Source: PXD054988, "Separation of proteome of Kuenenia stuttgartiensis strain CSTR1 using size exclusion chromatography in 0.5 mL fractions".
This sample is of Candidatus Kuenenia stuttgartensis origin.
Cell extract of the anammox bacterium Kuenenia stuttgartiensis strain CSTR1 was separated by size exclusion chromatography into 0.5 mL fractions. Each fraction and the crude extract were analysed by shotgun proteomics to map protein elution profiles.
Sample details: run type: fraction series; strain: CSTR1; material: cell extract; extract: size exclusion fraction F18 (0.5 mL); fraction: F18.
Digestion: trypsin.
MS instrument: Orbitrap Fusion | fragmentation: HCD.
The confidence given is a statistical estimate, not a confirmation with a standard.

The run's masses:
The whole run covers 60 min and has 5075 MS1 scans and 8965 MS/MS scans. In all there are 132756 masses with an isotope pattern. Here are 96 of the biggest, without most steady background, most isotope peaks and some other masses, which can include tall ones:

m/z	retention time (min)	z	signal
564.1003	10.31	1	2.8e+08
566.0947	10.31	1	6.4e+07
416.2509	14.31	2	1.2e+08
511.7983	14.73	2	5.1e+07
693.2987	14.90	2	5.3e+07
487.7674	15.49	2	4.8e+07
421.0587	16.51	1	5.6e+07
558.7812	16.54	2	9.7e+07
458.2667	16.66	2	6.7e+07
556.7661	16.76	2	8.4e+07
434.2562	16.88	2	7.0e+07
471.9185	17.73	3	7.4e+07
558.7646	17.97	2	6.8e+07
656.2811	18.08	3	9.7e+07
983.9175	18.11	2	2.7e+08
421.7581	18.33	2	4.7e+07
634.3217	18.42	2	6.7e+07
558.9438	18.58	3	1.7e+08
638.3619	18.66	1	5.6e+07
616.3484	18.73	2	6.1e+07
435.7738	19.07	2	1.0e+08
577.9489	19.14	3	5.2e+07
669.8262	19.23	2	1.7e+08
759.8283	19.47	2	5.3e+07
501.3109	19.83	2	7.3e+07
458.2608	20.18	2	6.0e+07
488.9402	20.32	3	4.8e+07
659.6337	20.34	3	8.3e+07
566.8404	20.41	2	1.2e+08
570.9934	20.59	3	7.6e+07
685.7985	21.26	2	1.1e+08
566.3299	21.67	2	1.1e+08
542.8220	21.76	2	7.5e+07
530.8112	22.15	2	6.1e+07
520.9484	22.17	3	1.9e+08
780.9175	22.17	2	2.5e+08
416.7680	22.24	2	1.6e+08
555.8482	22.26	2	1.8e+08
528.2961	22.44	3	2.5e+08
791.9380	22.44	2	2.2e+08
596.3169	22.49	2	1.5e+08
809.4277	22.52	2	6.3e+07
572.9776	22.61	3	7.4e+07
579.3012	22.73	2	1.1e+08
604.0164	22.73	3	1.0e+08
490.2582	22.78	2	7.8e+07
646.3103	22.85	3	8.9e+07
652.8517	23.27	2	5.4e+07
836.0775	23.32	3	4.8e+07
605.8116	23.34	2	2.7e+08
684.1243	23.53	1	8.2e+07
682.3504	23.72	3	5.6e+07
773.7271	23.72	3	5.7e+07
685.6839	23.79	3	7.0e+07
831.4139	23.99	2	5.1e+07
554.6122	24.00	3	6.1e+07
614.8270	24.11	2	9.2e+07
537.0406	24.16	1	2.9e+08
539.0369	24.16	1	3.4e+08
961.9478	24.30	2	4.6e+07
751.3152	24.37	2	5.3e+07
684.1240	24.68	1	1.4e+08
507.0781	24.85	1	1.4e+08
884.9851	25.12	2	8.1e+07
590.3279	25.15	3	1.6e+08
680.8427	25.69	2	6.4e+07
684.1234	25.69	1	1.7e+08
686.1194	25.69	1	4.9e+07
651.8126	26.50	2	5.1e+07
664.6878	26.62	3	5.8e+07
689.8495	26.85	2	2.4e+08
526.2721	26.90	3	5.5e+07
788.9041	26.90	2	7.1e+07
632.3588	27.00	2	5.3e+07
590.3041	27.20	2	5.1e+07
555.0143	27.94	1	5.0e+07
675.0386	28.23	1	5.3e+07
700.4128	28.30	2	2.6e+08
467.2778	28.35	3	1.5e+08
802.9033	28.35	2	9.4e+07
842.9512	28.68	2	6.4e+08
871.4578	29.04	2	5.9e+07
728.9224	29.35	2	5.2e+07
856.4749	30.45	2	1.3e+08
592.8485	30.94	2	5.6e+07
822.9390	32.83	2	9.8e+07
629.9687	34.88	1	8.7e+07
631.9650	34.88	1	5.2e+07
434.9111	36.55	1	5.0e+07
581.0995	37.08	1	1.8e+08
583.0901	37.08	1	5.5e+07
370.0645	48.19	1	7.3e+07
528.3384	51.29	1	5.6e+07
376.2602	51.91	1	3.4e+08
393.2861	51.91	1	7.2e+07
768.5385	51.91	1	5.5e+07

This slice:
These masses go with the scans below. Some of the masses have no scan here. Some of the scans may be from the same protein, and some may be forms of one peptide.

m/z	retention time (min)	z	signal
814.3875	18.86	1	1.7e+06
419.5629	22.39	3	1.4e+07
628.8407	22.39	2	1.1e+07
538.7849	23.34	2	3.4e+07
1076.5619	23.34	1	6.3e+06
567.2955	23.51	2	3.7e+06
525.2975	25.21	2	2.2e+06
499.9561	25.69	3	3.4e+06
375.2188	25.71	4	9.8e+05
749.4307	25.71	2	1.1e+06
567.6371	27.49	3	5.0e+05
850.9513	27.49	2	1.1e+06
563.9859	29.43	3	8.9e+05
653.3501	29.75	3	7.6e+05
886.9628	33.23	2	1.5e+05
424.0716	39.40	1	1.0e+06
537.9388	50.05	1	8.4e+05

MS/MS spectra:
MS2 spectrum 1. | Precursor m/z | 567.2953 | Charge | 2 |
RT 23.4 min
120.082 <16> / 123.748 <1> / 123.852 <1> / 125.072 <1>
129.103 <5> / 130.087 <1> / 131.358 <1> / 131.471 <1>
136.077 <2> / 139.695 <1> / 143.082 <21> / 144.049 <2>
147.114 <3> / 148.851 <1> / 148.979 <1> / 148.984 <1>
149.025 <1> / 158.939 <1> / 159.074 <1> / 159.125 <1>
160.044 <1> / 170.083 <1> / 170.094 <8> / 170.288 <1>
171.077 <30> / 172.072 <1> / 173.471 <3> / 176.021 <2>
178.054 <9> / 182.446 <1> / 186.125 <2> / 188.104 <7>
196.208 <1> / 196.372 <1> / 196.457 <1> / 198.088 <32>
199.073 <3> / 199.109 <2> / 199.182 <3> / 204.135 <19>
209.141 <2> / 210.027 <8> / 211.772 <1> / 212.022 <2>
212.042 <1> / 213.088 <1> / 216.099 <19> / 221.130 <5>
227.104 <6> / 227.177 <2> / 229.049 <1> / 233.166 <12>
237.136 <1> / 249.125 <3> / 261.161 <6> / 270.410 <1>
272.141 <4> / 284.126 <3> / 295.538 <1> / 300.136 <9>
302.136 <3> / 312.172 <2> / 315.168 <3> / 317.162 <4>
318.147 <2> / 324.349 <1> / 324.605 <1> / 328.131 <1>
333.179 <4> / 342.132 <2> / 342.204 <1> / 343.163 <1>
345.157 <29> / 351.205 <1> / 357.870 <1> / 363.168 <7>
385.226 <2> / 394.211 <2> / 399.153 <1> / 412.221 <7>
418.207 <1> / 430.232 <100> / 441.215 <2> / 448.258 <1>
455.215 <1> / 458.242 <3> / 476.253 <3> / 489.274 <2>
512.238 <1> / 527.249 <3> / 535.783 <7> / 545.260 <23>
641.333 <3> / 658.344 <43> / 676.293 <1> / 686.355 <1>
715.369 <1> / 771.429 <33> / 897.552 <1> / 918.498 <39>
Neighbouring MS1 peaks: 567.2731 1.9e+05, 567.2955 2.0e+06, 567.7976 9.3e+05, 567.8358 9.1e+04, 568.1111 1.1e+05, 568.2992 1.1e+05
Interpreted peaks: Imm-F = 120.082, y1-18 = 129.103, y1-17 = 130.087, y1 = 147.114, y2-18 = 186.125, a2 = 188.104, b2-18 = 198.088, int. PE-28 = 199.109, int. II-28 = 199.182, y2 = 204.135, int. DP = 213.088, b2 = 216.099, int. TF-28 = 221.130, int. PE = 227.104, int. II = 227.177, int. FI-28 = 233.166, int. TF = 249.125, int. FI = 261.161, int. PEG = 284.126, y3-18 = 315.168, y3 = 333.179, int. DPE = 342.132, int. IID = 342.204, b3-18 = 345.157, b3 = 363.168, int. DPEG = 399.153, y4-18 = 412.221, y4 = 430.232, a4 = 448.258, int. IDPE = 455.215, b4-18 = 458.242, b4 = 476.253, int. FIID = 489.274, y5-18 = 527.249, y5 = 545.260, y6 = 658.344, b6-18 = 686.355, y7 = 771.429, y8 = 918.498
Best match: (cam)-GTFIIDPEGK, 0.65
From: Alkyl hydroperoxide reductase C (KsCSTR_48660, A0A6G7GY51, Kuenenia stuttgartiensis), if the peptide is right

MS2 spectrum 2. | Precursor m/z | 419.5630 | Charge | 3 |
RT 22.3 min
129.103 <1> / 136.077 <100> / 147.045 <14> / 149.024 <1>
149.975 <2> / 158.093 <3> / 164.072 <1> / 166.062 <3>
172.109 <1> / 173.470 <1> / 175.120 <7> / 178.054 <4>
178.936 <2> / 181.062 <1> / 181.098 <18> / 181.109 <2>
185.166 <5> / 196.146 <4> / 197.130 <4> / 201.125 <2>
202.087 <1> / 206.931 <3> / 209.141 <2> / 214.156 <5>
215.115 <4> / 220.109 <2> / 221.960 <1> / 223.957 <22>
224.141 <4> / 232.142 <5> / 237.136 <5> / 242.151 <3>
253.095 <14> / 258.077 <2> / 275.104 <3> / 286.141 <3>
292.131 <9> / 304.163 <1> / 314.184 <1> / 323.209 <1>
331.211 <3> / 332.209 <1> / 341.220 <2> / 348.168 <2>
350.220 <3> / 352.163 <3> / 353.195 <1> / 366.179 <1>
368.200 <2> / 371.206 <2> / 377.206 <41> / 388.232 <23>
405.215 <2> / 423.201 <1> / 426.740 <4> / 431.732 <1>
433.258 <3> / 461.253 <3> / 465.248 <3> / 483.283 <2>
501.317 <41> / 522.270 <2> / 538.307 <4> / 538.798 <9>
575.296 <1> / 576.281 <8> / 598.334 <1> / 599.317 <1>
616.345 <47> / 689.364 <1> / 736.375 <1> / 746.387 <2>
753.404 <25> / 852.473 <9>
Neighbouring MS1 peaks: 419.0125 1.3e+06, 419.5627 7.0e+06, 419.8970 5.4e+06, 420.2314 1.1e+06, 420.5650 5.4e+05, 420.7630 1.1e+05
Interpreted peaks: Imm-Y = 136.077, y1-17 = 158.093, y1 = 175.120, int. VH-28 = 209.141, int. QL-28 = 214.156, y2-17 = 215.115, y2 = 232.142, int. VH = 237.136, int. QL = 242.151, int. HD = 253.095, b2-17 = 275.104, int. DLG = 286.141, b2 = 292.131, y3-17 = 314.184, y3 = 331.211, int. QLV = 341.220, int. LVH = 350.220, int. VHD = 352.163, int. HDL = 366.179, y7-18^2 = 368.200, y4-17 = 371.206, y7^2 = 377.206, y4 = 388.232, b3 = 405.215, int. HDLG = 423.201, y8^2 = 426.740, int. LVHD = 465.248, y9^2 = 483.283, y5 = 501.317, y10-18^2 = 538.307, y10-17^2 = 538.798, y6-18 = 598.334, y6-17 = 599.317, y6 = 616.345, y7-17 = 736.375, y7 = 753.404, y8 = 852.473
Best match: YQLVHDLGVGR, 0.99
From: Alkyl hydroperoxide reductase C (KsCSTR_48660, A0A6G7GY51, Kuenenia stuttgartiensis)

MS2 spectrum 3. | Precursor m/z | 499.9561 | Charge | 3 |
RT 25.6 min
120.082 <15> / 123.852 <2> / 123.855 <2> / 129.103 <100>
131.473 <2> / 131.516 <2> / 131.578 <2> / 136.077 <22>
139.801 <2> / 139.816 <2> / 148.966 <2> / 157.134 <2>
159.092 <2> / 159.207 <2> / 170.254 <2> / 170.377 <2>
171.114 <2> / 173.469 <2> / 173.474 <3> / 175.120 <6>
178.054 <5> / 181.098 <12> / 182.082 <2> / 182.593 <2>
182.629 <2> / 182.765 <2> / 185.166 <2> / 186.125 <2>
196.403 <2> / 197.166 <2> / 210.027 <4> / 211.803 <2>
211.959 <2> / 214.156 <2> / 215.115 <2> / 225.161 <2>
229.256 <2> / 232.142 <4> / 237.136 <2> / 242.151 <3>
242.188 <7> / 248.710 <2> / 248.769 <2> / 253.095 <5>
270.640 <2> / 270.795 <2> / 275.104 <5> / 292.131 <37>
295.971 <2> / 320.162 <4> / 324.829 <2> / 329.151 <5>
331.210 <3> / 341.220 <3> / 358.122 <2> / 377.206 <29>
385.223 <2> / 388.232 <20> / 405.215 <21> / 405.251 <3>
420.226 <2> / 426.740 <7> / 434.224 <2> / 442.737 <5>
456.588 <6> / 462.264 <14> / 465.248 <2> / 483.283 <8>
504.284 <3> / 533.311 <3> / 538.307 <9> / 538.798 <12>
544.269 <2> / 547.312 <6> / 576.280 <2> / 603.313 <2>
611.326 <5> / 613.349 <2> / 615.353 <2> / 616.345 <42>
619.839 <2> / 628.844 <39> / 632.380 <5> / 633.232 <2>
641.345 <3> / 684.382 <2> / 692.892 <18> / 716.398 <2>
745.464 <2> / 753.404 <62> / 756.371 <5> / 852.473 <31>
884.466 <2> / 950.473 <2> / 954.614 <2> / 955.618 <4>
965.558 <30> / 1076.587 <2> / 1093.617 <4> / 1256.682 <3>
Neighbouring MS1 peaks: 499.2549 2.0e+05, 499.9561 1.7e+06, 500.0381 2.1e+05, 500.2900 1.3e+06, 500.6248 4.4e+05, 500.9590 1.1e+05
Relative to scan 2, the neutral mass is about 241.18 Da heavier. Recurring here: that scan's y3, y4, y6, y7, y7^2, y8, y8^2 and y9^2. Moved by the same mass: scan 2's b2 to 533.311 (b4 here).
Interpreted peaks: Imm-Y = 136.077, int. LG = 171.114, y1 = 175.120, int. QL-28 = 214.156, y2-17 = 215.115, b2-17 = 225.161, y2 = 232.142, int. VH = 237.136, int. QL = 242.151, b2 = 242.188, int. HD = 253.095, int. YQ = 292.131, y3 = 331.210, int. QLV = 341.220, y7^2 = 377.206, y4 = 388.232, int. YQL = 405.215, b3 = 405.251, int. KYQ = 420.226, y8^2 = 426.740, y12^3 = 462.264, int. LVHD = 465.248, y9^2 = 483.283, int. YQLV = 504.284, b4 = 533.311, y10-18^2 = 538.307, y10-17^2 = 538.798, y10^2 = 547.312, y6 = 616.345, y11-18^2 = 619.839, y11^2 = 628.844, y12-17^2 = 684.382, y12^2 = 692.892, b6 = 745.464, y7 = 753.404, y8 = 852.473, y9 = 965.558, y10-17 = 1076.587, y10 = 1093.617, y11 = 1256.682
Best match: IKYQLVHDLGVGR, 0.99
From: Alkyl hydroperoxide reductase C (KsCSTR_48660, A0A6G7GY51, Kuenenia stuttgartiensis)

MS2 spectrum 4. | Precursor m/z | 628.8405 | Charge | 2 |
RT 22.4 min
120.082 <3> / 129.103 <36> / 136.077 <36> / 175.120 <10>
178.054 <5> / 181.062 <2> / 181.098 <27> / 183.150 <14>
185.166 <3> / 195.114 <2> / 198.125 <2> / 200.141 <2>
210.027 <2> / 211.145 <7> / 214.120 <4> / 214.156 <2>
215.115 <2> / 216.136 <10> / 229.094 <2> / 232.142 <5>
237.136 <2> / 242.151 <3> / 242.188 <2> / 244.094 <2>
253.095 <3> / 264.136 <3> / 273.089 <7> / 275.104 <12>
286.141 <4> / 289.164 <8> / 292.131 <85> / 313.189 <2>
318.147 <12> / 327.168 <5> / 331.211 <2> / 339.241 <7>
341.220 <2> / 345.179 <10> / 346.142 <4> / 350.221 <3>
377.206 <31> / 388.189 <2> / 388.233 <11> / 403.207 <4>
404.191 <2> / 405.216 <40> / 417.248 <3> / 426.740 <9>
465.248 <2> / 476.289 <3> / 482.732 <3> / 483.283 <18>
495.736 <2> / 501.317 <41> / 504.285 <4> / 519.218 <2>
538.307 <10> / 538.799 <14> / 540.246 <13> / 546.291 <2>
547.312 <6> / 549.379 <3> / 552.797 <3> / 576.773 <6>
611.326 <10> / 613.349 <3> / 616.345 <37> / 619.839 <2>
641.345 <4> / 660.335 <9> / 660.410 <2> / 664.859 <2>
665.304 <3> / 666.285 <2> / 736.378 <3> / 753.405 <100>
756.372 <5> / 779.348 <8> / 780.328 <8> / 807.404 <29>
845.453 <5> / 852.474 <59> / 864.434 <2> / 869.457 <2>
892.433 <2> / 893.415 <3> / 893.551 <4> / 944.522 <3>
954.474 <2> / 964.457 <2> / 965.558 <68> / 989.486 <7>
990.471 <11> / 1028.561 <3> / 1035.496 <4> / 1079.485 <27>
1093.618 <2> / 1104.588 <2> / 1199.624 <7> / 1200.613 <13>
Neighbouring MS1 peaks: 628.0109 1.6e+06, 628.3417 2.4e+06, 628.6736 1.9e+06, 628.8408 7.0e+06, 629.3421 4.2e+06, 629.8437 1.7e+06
Same neutral mass as scan 2, in a different charge state and at about the same time. Shared peaks include that scan's y4, y5, y6, y7, y7^2, y8, y8^2 and y9^2.
Interpreted peaks: Imm-Y = 136.077, y1 = 175.120, int. GVG = 214.120, int. QL-28 = 214.156, y2-17 = 215.115, y2 = 232.142, int. VH = 237.136, int. QL = 242.151, int. HD = 253.095, a2 = 264.136, b2-17 = 275.104, int. DLG = 286.141, b2 = 292.131, y3 = 331.211, int. QLV = 341.220, int. LVH = 350.221, y7^2 = 377.206, b3-17 = 388.189, y4 = 388.233, b3 = 405.216, y8^2 = 426.740, int. LVHD = 465.248, a4 = 476.289, y9^2 = 483.283, y5 = 501.317, b4 = 504.285, y10-18^2 = 538.307, y10-17^2 = 538.799, y10^2 = 547.312, a5 = 613.349, y6 = 616.345, parent-18^2 = 619.839, b5 = 641.345, y7-17 = 736.378, y7 = 753.405, b6 = 756.372, y8 = 852.474, b7 = 869.457, y9 = 965.558, y10 = 1093.618
Best match: YQLVHDLGVGR, 0.99
From: Alkyl hydroperoxide reductase C (KsCSTR_48660, A0A6G7GY51, Kuenenia stuttgartiensis)

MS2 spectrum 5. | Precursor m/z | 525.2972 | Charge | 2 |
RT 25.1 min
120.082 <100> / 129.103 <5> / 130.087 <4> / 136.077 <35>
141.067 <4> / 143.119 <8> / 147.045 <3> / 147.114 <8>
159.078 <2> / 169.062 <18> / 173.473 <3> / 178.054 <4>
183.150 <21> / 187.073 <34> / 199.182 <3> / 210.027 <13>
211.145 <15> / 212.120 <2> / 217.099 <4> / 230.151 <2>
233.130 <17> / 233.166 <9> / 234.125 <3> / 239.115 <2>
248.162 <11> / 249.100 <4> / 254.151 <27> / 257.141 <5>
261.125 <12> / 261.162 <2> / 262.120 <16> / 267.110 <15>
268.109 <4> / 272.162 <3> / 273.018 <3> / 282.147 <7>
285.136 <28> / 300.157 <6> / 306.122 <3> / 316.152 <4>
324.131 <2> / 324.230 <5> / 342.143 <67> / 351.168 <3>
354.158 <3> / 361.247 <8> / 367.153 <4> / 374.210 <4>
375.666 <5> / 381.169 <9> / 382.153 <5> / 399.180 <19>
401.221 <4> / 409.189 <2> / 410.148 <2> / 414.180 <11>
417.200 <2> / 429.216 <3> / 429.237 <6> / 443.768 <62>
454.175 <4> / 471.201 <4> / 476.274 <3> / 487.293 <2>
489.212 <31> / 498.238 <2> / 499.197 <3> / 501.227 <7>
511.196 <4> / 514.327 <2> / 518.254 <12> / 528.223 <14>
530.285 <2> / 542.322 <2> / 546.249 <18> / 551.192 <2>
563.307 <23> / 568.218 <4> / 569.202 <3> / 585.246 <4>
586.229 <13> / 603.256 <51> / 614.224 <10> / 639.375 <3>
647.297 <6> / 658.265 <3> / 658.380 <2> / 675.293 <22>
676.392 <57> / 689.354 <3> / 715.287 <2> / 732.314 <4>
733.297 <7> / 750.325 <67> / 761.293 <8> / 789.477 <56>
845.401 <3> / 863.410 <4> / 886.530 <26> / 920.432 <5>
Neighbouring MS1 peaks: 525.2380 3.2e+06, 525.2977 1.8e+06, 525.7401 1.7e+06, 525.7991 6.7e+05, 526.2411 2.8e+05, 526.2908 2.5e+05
Interpreted peaks: y1-18 = 129.103, y1-17 = 130.087, Imm-Y = 136.077, y1 = 147.114, y2-18 = 230.151, a2 = 233.130, y2 = 248.162, b2 = 261.125, int. LSD = 316.152, int. PLL = 324.230, y3 = 361.247, b3 = 374.210, int. SDIT = 417.200, int. LLSD = 429.237, y8^2 = 443.768, y4 = 476.274, b4 = 487.293, y5 = 563.307, int. PLLSDI = 639.375, y6-18 = 658.380, y6 = 676.392, b6 = 689.354, y7 = 789.477, y8 = 886.530
Best match: YPLLSDITK, 0.99
From: Alkyl hydroperoxide reductase C (KsCSTR_48660, A0A6G7GY51, Kuenenia stuttgartiensis)

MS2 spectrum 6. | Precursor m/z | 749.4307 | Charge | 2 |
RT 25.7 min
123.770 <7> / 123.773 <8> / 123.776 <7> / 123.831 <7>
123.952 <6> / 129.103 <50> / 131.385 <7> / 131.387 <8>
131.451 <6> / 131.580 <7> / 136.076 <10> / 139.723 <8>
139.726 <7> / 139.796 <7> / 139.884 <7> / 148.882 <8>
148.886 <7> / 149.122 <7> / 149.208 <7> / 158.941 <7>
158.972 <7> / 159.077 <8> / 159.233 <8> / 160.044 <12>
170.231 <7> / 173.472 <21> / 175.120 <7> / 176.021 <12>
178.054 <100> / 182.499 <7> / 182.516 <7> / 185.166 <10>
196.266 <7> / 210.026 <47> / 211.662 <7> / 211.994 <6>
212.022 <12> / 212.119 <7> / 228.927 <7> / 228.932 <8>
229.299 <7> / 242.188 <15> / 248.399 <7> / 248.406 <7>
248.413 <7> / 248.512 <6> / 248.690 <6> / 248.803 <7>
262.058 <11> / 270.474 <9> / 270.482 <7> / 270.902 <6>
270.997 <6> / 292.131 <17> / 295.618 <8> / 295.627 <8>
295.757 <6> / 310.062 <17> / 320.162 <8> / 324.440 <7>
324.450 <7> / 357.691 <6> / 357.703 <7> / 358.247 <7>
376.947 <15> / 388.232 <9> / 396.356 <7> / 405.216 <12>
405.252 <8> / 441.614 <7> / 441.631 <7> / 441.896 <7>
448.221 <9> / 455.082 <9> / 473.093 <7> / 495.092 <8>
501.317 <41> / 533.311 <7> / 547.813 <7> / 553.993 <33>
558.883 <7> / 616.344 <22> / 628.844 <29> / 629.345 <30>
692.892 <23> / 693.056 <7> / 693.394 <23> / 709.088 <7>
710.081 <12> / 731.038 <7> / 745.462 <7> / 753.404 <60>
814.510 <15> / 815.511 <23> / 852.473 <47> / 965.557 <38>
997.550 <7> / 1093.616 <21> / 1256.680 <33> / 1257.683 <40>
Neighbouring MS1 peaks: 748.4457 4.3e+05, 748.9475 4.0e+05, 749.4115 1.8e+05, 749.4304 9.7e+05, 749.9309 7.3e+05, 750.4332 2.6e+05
The same neutral mass as scan 3, in a different charge state and at about the same time. Shared peaks include that scan's y6, y7, y8, y9, y10, y11, y11^2 and y12^2.
Interpreted peaks: Imm-Y = 136.076, y1 = 175.120, b2 = 242.188, y4 = 388.232, int. YQL = 405.216, b3 = 405.252, y5 = 501.317, b4 = 533.311, y6 = 616.344, y11^2 = 628.844, y11^2 isotope = 629.345, y12^2 = 692.892, y12^2 isotope = 693.394, b6 = 745.462, y7 = 753.404, y8 = 852.473, y9 = 965.557, b8 = 997.550, y10 = 1093.616, y11 = 1256.680, y11 isotope = 1257.683
Best match: IKYQLVHDLGVGR, 0.99
From: Alkyl hydroperoxide reductase C (KsCSTR_48660, A0A6G7GY51, Kuenenia stuttgartiensis)

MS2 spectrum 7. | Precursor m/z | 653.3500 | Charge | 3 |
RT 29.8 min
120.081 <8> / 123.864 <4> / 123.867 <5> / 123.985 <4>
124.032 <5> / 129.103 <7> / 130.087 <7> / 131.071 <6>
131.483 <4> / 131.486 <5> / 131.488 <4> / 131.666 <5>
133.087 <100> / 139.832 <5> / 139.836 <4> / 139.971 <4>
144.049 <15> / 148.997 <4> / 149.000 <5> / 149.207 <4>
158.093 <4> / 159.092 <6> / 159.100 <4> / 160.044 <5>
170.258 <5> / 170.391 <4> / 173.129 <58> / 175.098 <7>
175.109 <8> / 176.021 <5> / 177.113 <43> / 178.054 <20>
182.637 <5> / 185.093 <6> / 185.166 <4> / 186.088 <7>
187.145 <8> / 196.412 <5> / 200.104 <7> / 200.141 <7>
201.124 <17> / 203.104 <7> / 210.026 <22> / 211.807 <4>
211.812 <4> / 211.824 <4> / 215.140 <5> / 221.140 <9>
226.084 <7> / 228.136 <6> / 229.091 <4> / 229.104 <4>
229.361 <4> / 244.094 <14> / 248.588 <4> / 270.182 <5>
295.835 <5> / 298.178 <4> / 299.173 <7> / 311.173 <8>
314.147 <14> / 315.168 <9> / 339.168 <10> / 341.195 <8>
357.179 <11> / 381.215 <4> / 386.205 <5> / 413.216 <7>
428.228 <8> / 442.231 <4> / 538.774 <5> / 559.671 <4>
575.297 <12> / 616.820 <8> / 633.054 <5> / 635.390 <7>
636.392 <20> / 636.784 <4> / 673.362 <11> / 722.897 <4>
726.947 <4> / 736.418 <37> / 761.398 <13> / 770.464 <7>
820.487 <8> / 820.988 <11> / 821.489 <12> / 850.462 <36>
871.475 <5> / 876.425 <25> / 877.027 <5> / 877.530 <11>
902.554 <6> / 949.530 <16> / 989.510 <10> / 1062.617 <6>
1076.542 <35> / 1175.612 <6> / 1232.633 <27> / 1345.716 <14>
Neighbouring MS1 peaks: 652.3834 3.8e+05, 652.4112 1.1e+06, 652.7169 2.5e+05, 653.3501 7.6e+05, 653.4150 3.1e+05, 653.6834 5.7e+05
Interpreted peaks: Imm-F = 120.081, y1-18 = 129.103, y1-17 = 130.087, a2 = 173.129, b2 = 201.124, int. VLG = 270.182, int. LNA = 299.173, int. NAQ = 314.147, b3 = 315.168, y2 = 341.195, b4 = 386.205, int. NAQV = 413.216, y3 = 428.228, y9^2 = 538.774, y4 = 575.297, y11^2 = 616.820, y12^2 = 673.362, y13^2 = 722.897, y6 = 761.398, y7 = 876.425, y8 = 989.510, y9 = 1076.542, y10 = 1175.612, y11 = 1232.633, y12 = 1345.716
Best match: SLNAQVLGVSIDSVFSH(cam)K, 0.75
From: Alkyl hydroperoxide reductase C (KsCSTR_48660, A0A6G7GY51, Kuenenia stuttgartiensis), if the peptide is right

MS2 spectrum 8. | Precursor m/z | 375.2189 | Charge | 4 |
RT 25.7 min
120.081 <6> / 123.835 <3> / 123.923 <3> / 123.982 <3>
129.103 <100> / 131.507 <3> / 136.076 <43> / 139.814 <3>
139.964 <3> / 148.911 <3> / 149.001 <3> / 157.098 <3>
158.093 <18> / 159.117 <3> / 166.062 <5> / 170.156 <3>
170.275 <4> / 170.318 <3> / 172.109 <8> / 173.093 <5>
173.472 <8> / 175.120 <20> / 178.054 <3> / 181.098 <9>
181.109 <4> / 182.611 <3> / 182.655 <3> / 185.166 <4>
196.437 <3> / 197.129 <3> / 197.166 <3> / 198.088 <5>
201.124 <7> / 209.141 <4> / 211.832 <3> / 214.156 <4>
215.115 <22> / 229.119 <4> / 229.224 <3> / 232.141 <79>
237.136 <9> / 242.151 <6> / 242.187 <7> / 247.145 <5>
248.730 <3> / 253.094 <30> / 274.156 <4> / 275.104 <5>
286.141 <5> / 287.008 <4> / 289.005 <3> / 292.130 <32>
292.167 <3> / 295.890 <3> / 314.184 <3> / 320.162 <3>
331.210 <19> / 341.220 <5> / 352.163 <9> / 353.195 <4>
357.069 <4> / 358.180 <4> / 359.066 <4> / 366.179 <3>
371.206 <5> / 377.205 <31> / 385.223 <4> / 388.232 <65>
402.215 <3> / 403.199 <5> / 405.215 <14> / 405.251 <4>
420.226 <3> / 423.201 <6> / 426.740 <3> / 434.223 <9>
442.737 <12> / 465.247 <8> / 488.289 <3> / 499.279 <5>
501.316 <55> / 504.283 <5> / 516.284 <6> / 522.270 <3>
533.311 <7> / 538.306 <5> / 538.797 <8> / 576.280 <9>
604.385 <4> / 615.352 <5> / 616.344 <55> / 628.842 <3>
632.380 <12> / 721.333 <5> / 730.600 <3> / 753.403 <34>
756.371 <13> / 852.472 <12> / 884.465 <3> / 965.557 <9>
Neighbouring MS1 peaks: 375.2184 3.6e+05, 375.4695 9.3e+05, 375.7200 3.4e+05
The same neutral mass as scan 3, in a different charge state and at about the same time. Shared peaks include that scan's y4, y6, y7, y7^2, y8, y8^2, y9 and y11^2.
Interpreted peaks: int. GV-28 = 129.103, Imm-Y = 136.076, int. GV = 157.098, y1-17 = 158.093, y1 = 175.120, int. DL-28 = 201.124, int. VH-28 = 209.141, int. QL-28 = 214.156, y2-17 = 215.115, int. DL = 229.119, y2 = 232.141, int. VH = 237.136, int. QL = 242.151, b2 = 242.187, int. HD = 253.094, int. DLG = 286.141, int. YQ = 292.130, int. KY = 292.167, y3-17 = 314.184, y3 = 331.210, int. QLV = 341.220, int. VHD = 352.163, int. HDL = 366.179, y4-17 = 371.206, y7^2 = 377.205, y4 = 388.232, int. YQL = 405.215, b3 = 405.251, int. KYQ = 420.226, int. HDLG = 423.201, y8^2 = 426.740, int. LVHD = 465.247, b8^2 = 499.279, y5 = 501.316, int. YQLV = 504.283, b4-17 = 516.284, b4 = 533.311, y10-18^2 = 538.306, y10-17^2 = 538.797, y6 = 616.344, y11^2 = 628.842, y7 = 753.403, y8 = 852.472, y9 = 965.557
Best match: IKYQLVHDLGVGR, 0.99
From: Alkyl hydroperoxide reductase C (KsCSTR_48660, A0A6G7GY51, Kuenenia stuttgartiensis)

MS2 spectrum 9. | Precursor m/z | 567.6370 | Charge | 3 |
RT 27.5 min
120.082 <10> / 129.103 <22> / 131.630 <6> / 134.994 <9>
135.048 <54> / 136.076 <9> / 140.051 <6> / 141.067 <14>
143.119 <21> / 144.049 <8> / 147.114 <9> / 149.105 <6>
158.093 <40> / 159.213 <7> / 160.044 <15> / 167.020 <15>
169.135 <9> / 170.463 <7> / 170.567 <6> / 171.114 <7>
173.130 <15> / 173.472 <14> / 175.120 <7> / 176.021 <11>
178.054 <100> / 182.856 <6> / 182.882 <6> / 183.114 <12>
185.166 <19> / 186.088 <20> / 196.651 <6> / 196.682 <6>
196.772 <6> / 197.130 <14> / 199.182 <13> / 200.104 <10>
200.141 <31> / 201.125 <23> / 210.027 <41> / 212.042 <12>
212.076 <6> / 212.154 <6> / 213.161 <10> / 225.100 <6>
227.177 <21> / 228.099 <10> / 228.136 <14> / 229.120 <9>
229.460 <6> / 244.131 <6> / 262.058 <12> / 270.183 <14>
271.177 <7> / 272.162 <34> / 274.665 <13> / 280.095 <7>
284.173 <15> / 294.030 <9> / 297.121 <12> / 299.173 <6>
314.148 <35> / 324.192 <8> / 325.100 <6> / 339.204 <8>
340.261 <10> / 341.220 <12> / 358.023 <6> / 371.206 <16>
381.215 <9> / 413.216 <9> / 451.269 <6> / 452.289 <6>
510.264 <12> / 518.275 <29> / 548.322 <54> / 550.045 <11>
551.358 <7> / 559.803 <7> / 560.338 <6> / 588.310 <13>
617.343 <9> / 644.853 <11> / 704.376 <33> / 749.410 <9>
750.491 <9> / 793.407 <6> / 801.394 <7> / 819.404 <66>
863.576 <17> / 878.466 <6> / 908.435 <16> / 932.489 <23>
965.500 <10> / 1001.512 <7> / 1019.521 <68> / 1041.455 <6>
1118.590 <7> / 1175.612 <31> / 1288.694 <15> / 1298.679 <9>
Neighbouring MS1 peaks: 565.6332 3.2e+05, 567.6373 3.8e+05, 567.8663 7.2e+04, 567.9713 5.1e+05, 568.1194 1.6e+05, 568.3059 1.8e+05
Interpreted peaks: Imm-F = 120.082, y1-18 = 129.103, y1 = 147.114, a2 = 158.093, b2 = 186.088, int. GVS = 244.131, int. VLG = 270.183, y2 = 284.173, b3-17 = 297.121, int. AQV = 299.173, b3 = 314.148, int. QVL = 341.220, y3 = 371.206, b4 = 413.216, y9^2 = 510.264, y4 = 518.275, y10^2 = 559.803, y11^2 = 588.310, y5 = 617.343, y12^2 = 644.853, y6 = 704.376, y14-18^2 = 749.410, y7-18 = 801.394, y7 = 819.404, y8 = 932.489, y9-18 = 1001.512, y9 = 1019.521, y10 = 1118.590, y11 = 1175.612, y12 = 1288.694
Best match: NAQVLGVSIDSVFSHK, 0.99
From: Alkyl hydroperoxide reductase C (KsCSTR_48660, A0A6G7GY51, Kuenenia stuttgartiensis)

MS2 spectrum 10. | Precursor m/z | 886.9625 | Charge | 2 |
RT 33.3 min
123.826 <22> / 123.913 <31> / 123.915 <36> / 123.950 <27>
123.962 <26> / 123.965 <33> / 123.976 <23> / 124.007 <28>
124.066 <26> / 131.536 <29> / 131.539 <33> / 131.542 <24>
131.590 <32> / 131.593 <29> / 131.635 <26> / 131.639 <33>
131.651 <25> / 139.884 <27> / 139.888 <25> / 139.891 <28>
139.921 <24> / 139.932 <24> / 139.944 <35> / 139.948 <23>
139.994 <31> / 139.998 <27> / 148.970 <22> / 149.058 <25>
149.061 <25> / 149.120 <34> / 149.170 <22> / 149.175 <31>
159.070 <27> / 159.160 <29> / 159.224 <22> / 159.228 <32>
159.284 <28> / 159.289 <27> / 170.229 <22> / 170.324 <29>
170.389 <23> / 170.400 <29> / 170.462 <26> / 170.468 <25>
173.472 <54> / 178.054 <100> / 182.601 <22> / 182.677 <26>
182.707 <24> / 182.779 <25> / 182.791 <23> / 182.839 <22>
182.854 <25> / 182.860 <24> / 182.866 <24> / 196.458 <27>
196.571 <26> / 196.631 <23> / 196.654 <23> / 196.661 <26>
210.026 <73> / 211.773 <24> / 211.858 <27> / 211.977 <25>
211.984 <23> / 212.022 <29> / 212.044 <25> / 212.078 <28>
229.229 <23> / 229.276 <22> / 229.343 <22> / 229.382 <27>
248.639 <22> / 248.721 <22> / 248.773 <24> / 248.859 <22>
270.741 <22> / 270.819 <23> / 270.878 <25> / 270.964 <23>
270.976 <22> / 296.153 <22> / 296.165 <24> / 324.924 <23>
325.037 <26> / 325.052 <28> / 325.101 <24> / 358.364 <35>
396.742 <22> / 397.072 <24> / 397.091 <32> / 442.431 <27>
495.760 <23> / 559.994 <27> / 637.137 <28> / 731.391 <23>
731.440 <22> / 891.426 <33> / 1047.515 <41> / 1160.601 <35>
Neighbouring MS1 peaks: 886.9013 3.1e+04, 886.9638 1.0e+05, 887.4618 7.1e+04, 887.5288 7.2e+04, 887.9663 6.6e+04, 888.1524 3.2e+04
Interpreted peaks: y8 = 891.426, y10 = 1047.515, y11 = 1160.601
Best match: SLNAQVLGVSIDSVFSH, 0.50
From: Alkyl hydroperoxide reductase C (KsCSTR_48660, A0A6G7GY51, Kuenenia stuttgartiensis), if the peptide is right

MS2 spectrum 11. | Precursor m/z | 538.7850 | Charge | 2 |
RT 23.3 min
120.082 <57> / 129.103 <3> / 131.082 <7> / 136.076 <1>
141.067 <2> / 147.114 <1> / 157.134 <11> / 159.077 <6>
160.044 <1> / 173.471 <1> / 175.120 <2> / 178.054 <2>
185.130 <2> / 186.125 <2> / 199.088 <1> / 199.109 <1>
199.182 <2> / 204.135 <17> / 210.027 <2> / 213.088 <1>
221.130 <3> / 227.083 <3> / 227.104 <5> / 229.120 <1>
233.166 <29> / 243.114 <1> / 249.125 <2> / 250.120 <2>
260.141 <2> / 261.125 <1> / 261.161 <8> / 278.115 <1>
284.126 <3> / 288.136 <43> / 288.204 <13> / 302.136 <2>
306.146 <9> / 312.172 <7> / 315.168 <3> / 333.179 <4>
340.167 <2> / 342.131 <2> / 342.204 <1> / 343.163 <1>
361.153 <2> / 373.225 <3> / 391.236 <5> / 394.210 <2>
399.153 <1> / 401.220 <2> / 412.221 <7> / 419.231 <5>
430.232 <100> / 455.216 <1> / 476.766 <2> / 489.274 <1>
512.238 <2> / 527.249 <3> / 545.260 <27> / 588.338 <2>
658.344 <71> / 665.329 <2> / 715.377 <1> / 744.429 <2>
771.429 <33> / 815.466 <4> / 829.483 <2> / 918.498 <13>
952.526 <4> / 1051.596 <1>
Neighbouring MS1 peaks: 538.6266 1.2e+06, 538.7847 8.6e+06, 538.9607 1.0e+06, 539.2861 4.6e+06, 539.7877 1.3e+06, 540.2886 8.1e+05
Interpreted peaks: Imm-F = 120.082, y1-18 = 129.103, a2 = 131.082, b2-18 = 141.067, y1 = 147.114, b2 = 159.077, y2-18 = 186.125, int. PE-28 = 199.109, y2 = 204.135, int. DP = 213.088, int. TF-28 = 221.130, int. PE = 227.104, int. ID = 229.120, int. FI-28 = 233.166, int. TF = 249.125, int. FI = 261.161, int. PEG = 284.126, b3-18 = 288.136, b3 = 306.146, y3-18 = 315.168, y3 = 333.179, int. DPE = 342.131, int. IID = 342.204, a4 = 391.236, int. DPEG = 399.153, b4-18 = 401.220, y4-18 = 412.221, b4 = 419.231, y4 = 430.232, int. IDPE = 455.216, int. FIID = 489.274, y5-18 = 527.249, y5 = 545.260, y6 = 658.344, y7 = 771.429, y8 = 918.498
Best match: GTFIIDPEGK, 0.99
From: Alkyl hydroperoxide reductase C (KsCSTR_48660, A0A6G7GY51, Kuenenia stuttgartiensis)

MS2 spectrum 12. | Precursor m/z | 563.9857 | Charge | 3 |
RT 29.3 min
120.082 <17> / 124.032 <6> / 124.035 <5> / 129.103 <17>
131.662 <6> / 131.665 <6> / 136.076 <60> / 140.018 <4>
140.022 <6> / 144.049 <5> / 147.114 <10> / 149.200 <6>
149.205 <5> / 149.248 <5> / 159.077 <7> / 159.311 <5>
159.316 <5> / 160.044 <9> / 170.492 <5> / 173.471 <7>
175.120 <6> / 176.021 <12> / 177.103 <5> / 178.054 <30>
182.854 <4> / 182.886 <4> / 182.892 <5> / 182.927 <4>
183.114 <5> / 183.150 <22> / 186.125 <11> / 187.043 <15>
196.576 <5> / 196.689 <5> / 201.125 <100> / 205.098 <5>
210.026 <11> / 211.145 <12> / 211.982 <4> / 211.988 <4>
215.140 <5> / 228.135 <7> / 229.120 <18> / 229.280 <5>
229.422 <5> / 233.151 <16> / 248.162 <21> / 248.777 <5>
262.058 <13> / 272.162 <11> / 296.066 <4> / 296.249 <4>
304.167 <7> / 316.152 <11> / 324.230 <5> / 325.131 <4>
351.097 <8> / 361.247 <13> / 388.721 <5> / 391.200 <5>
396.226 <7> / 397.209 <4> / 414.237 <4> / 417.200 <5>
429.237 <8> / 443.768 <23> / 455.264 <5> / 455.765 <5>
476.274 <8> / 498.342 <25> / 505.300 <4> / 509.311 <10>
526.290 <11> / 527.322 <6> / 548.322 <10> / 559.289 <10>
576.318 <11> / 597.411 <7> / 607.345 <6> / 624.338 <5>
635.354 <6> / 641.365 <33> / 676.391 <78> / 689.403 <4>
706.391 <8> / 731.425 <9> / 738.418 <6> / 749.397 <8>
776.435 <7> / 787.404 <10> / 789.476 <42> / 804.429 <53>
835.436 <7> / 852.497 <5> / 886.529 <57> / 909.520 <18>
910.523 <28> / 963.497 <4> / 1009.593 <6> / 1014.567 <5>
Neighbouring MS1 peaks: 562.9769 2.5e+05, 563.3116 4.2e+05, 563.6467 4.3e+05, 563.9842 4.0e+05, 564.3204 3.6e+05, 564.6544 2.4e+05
Against scan 5, this peptide measures about 640.36 Da heavier. Shared peaks include that scan's y1, y2, y3, y4, y6, y7, y8 and y8^2. Shifted by that mass: that scan's b3 to 1014.567 (b9 here).
Interpreted peaks: y1-18 = 129.103, Imm-Y = 136.076, y1 = 147.114, int. PL-28 = 183.150, int. GK = 186.125, a2 = 201.125, int. PL = 211.145, int. IT = 215.140, int. LN = 228.135, b2 = 229.120, y2 = 248.162, int. LSD = 316.152, int. PLL = 324.230, y3 = 361.247, int. LNY = 391.200, b4-18 = 396.226, b4-17 = 397.209, b4 = 414.237, int. SDIT = 417.200, int. LLSD = 429.237, y8^2 = 443.768, y4 = 476.274, b5-18 = 509.311, int. PLLSD = 526.290, b5 = 527.322, b6-17 = 624.338, b6 = 641.365, y6 = 676.391, y13^2 = 731.425, a7 = 776.435, b7-17 = 787.404, y7 = 789.476, b7 = 804.429, y8 = 886.529, b9 = 1014.567
Best match: DLGKLNYPLLSDITK, 0.99
From: Alkyl hydroperoxide reductase C (KsCSTR_48660, A0A6G7GY51, Kuenenia stuttgartiensis)

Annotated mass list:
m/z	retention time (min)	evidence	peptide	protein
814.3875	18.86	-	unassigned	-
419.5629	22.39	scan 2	YQLVHDLGVGR	Alkyl hydroperoxide reductase C (A0A6G7GY51)
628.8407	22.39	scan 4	YQLVHDLGVGR	Alkyl hydroperoxide reductase C (A0A6G7GY51)
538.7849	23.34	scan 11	GTFIIDPEGK	Alkyl hydroperoxide reductase C (A0A6G7GY51)
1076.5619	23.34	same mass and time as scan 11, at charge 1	GTFIIDPEGK	Alkyl hydroperoxide reductase C (A0A6G7GY51)
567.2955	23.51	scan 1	(cam)-GTFIIDPEGK (uncertain)	Alkyl hydroperoxide reductase C (A0A6G7GY51), if the peptide is right
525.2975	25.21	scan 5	YPLLSDITK	Alkyl hydroperoxide reductase C (A0A6G7GY51)
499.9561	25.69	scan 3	IKYQLVHDLGVGR	Alkyl hydroperoxide reductase C (A0A6G7GY51)
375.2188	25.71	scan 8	IKYQLVHDLGVGR	Alkyl hydroperoxide reductase C (A0A6G7GY51)
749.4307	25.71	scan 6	IKYQLVHDLGVGR	Alkyl hydroperoxide reductase C (A0A6G7GY51)
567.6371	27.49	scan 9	NAQVLGVSIDSVFSHK	Alkyl hydroperoxide reductase C (A0A6G7GY51)
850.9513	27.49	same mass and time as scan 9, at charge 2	NAQVLGVSIDSVFSHK	Alkyl hydroperoxide reductase C (A0A6G7GY51)
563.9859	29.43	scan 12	DLGKLNYPLLSDITK	Alkyl hydroperoxide reductase C (A0A6G7GY51)
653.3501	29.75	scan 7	SLNAQVLGVSIDSVFSH(cam)K (uncertain)	Alkyl hydroperoxide reductase C (A0A6G7GY51), if the peptide is right
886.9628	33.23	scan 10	SLNAQVLGVSIDSVFSH (uncertain)	Alkyl hydroperoxide reductase C (A0A6G7GY51), if the peptide is right
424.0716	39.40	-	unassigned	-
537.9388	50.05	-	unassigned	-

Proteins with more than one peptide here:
- Scans 2, 3, 4, 5, 6, 8, 9, 11 and 12: 6 peptides of Alkyl hydroperoxide reductase C (KsCSTR_48660, A0A6G7GY51, Kuenenia stuttgartiensis). These scans cover residues 66-81, 86-100 and 119-141 of its 173 residues. Scans 1, 7 and 10 may belong here too.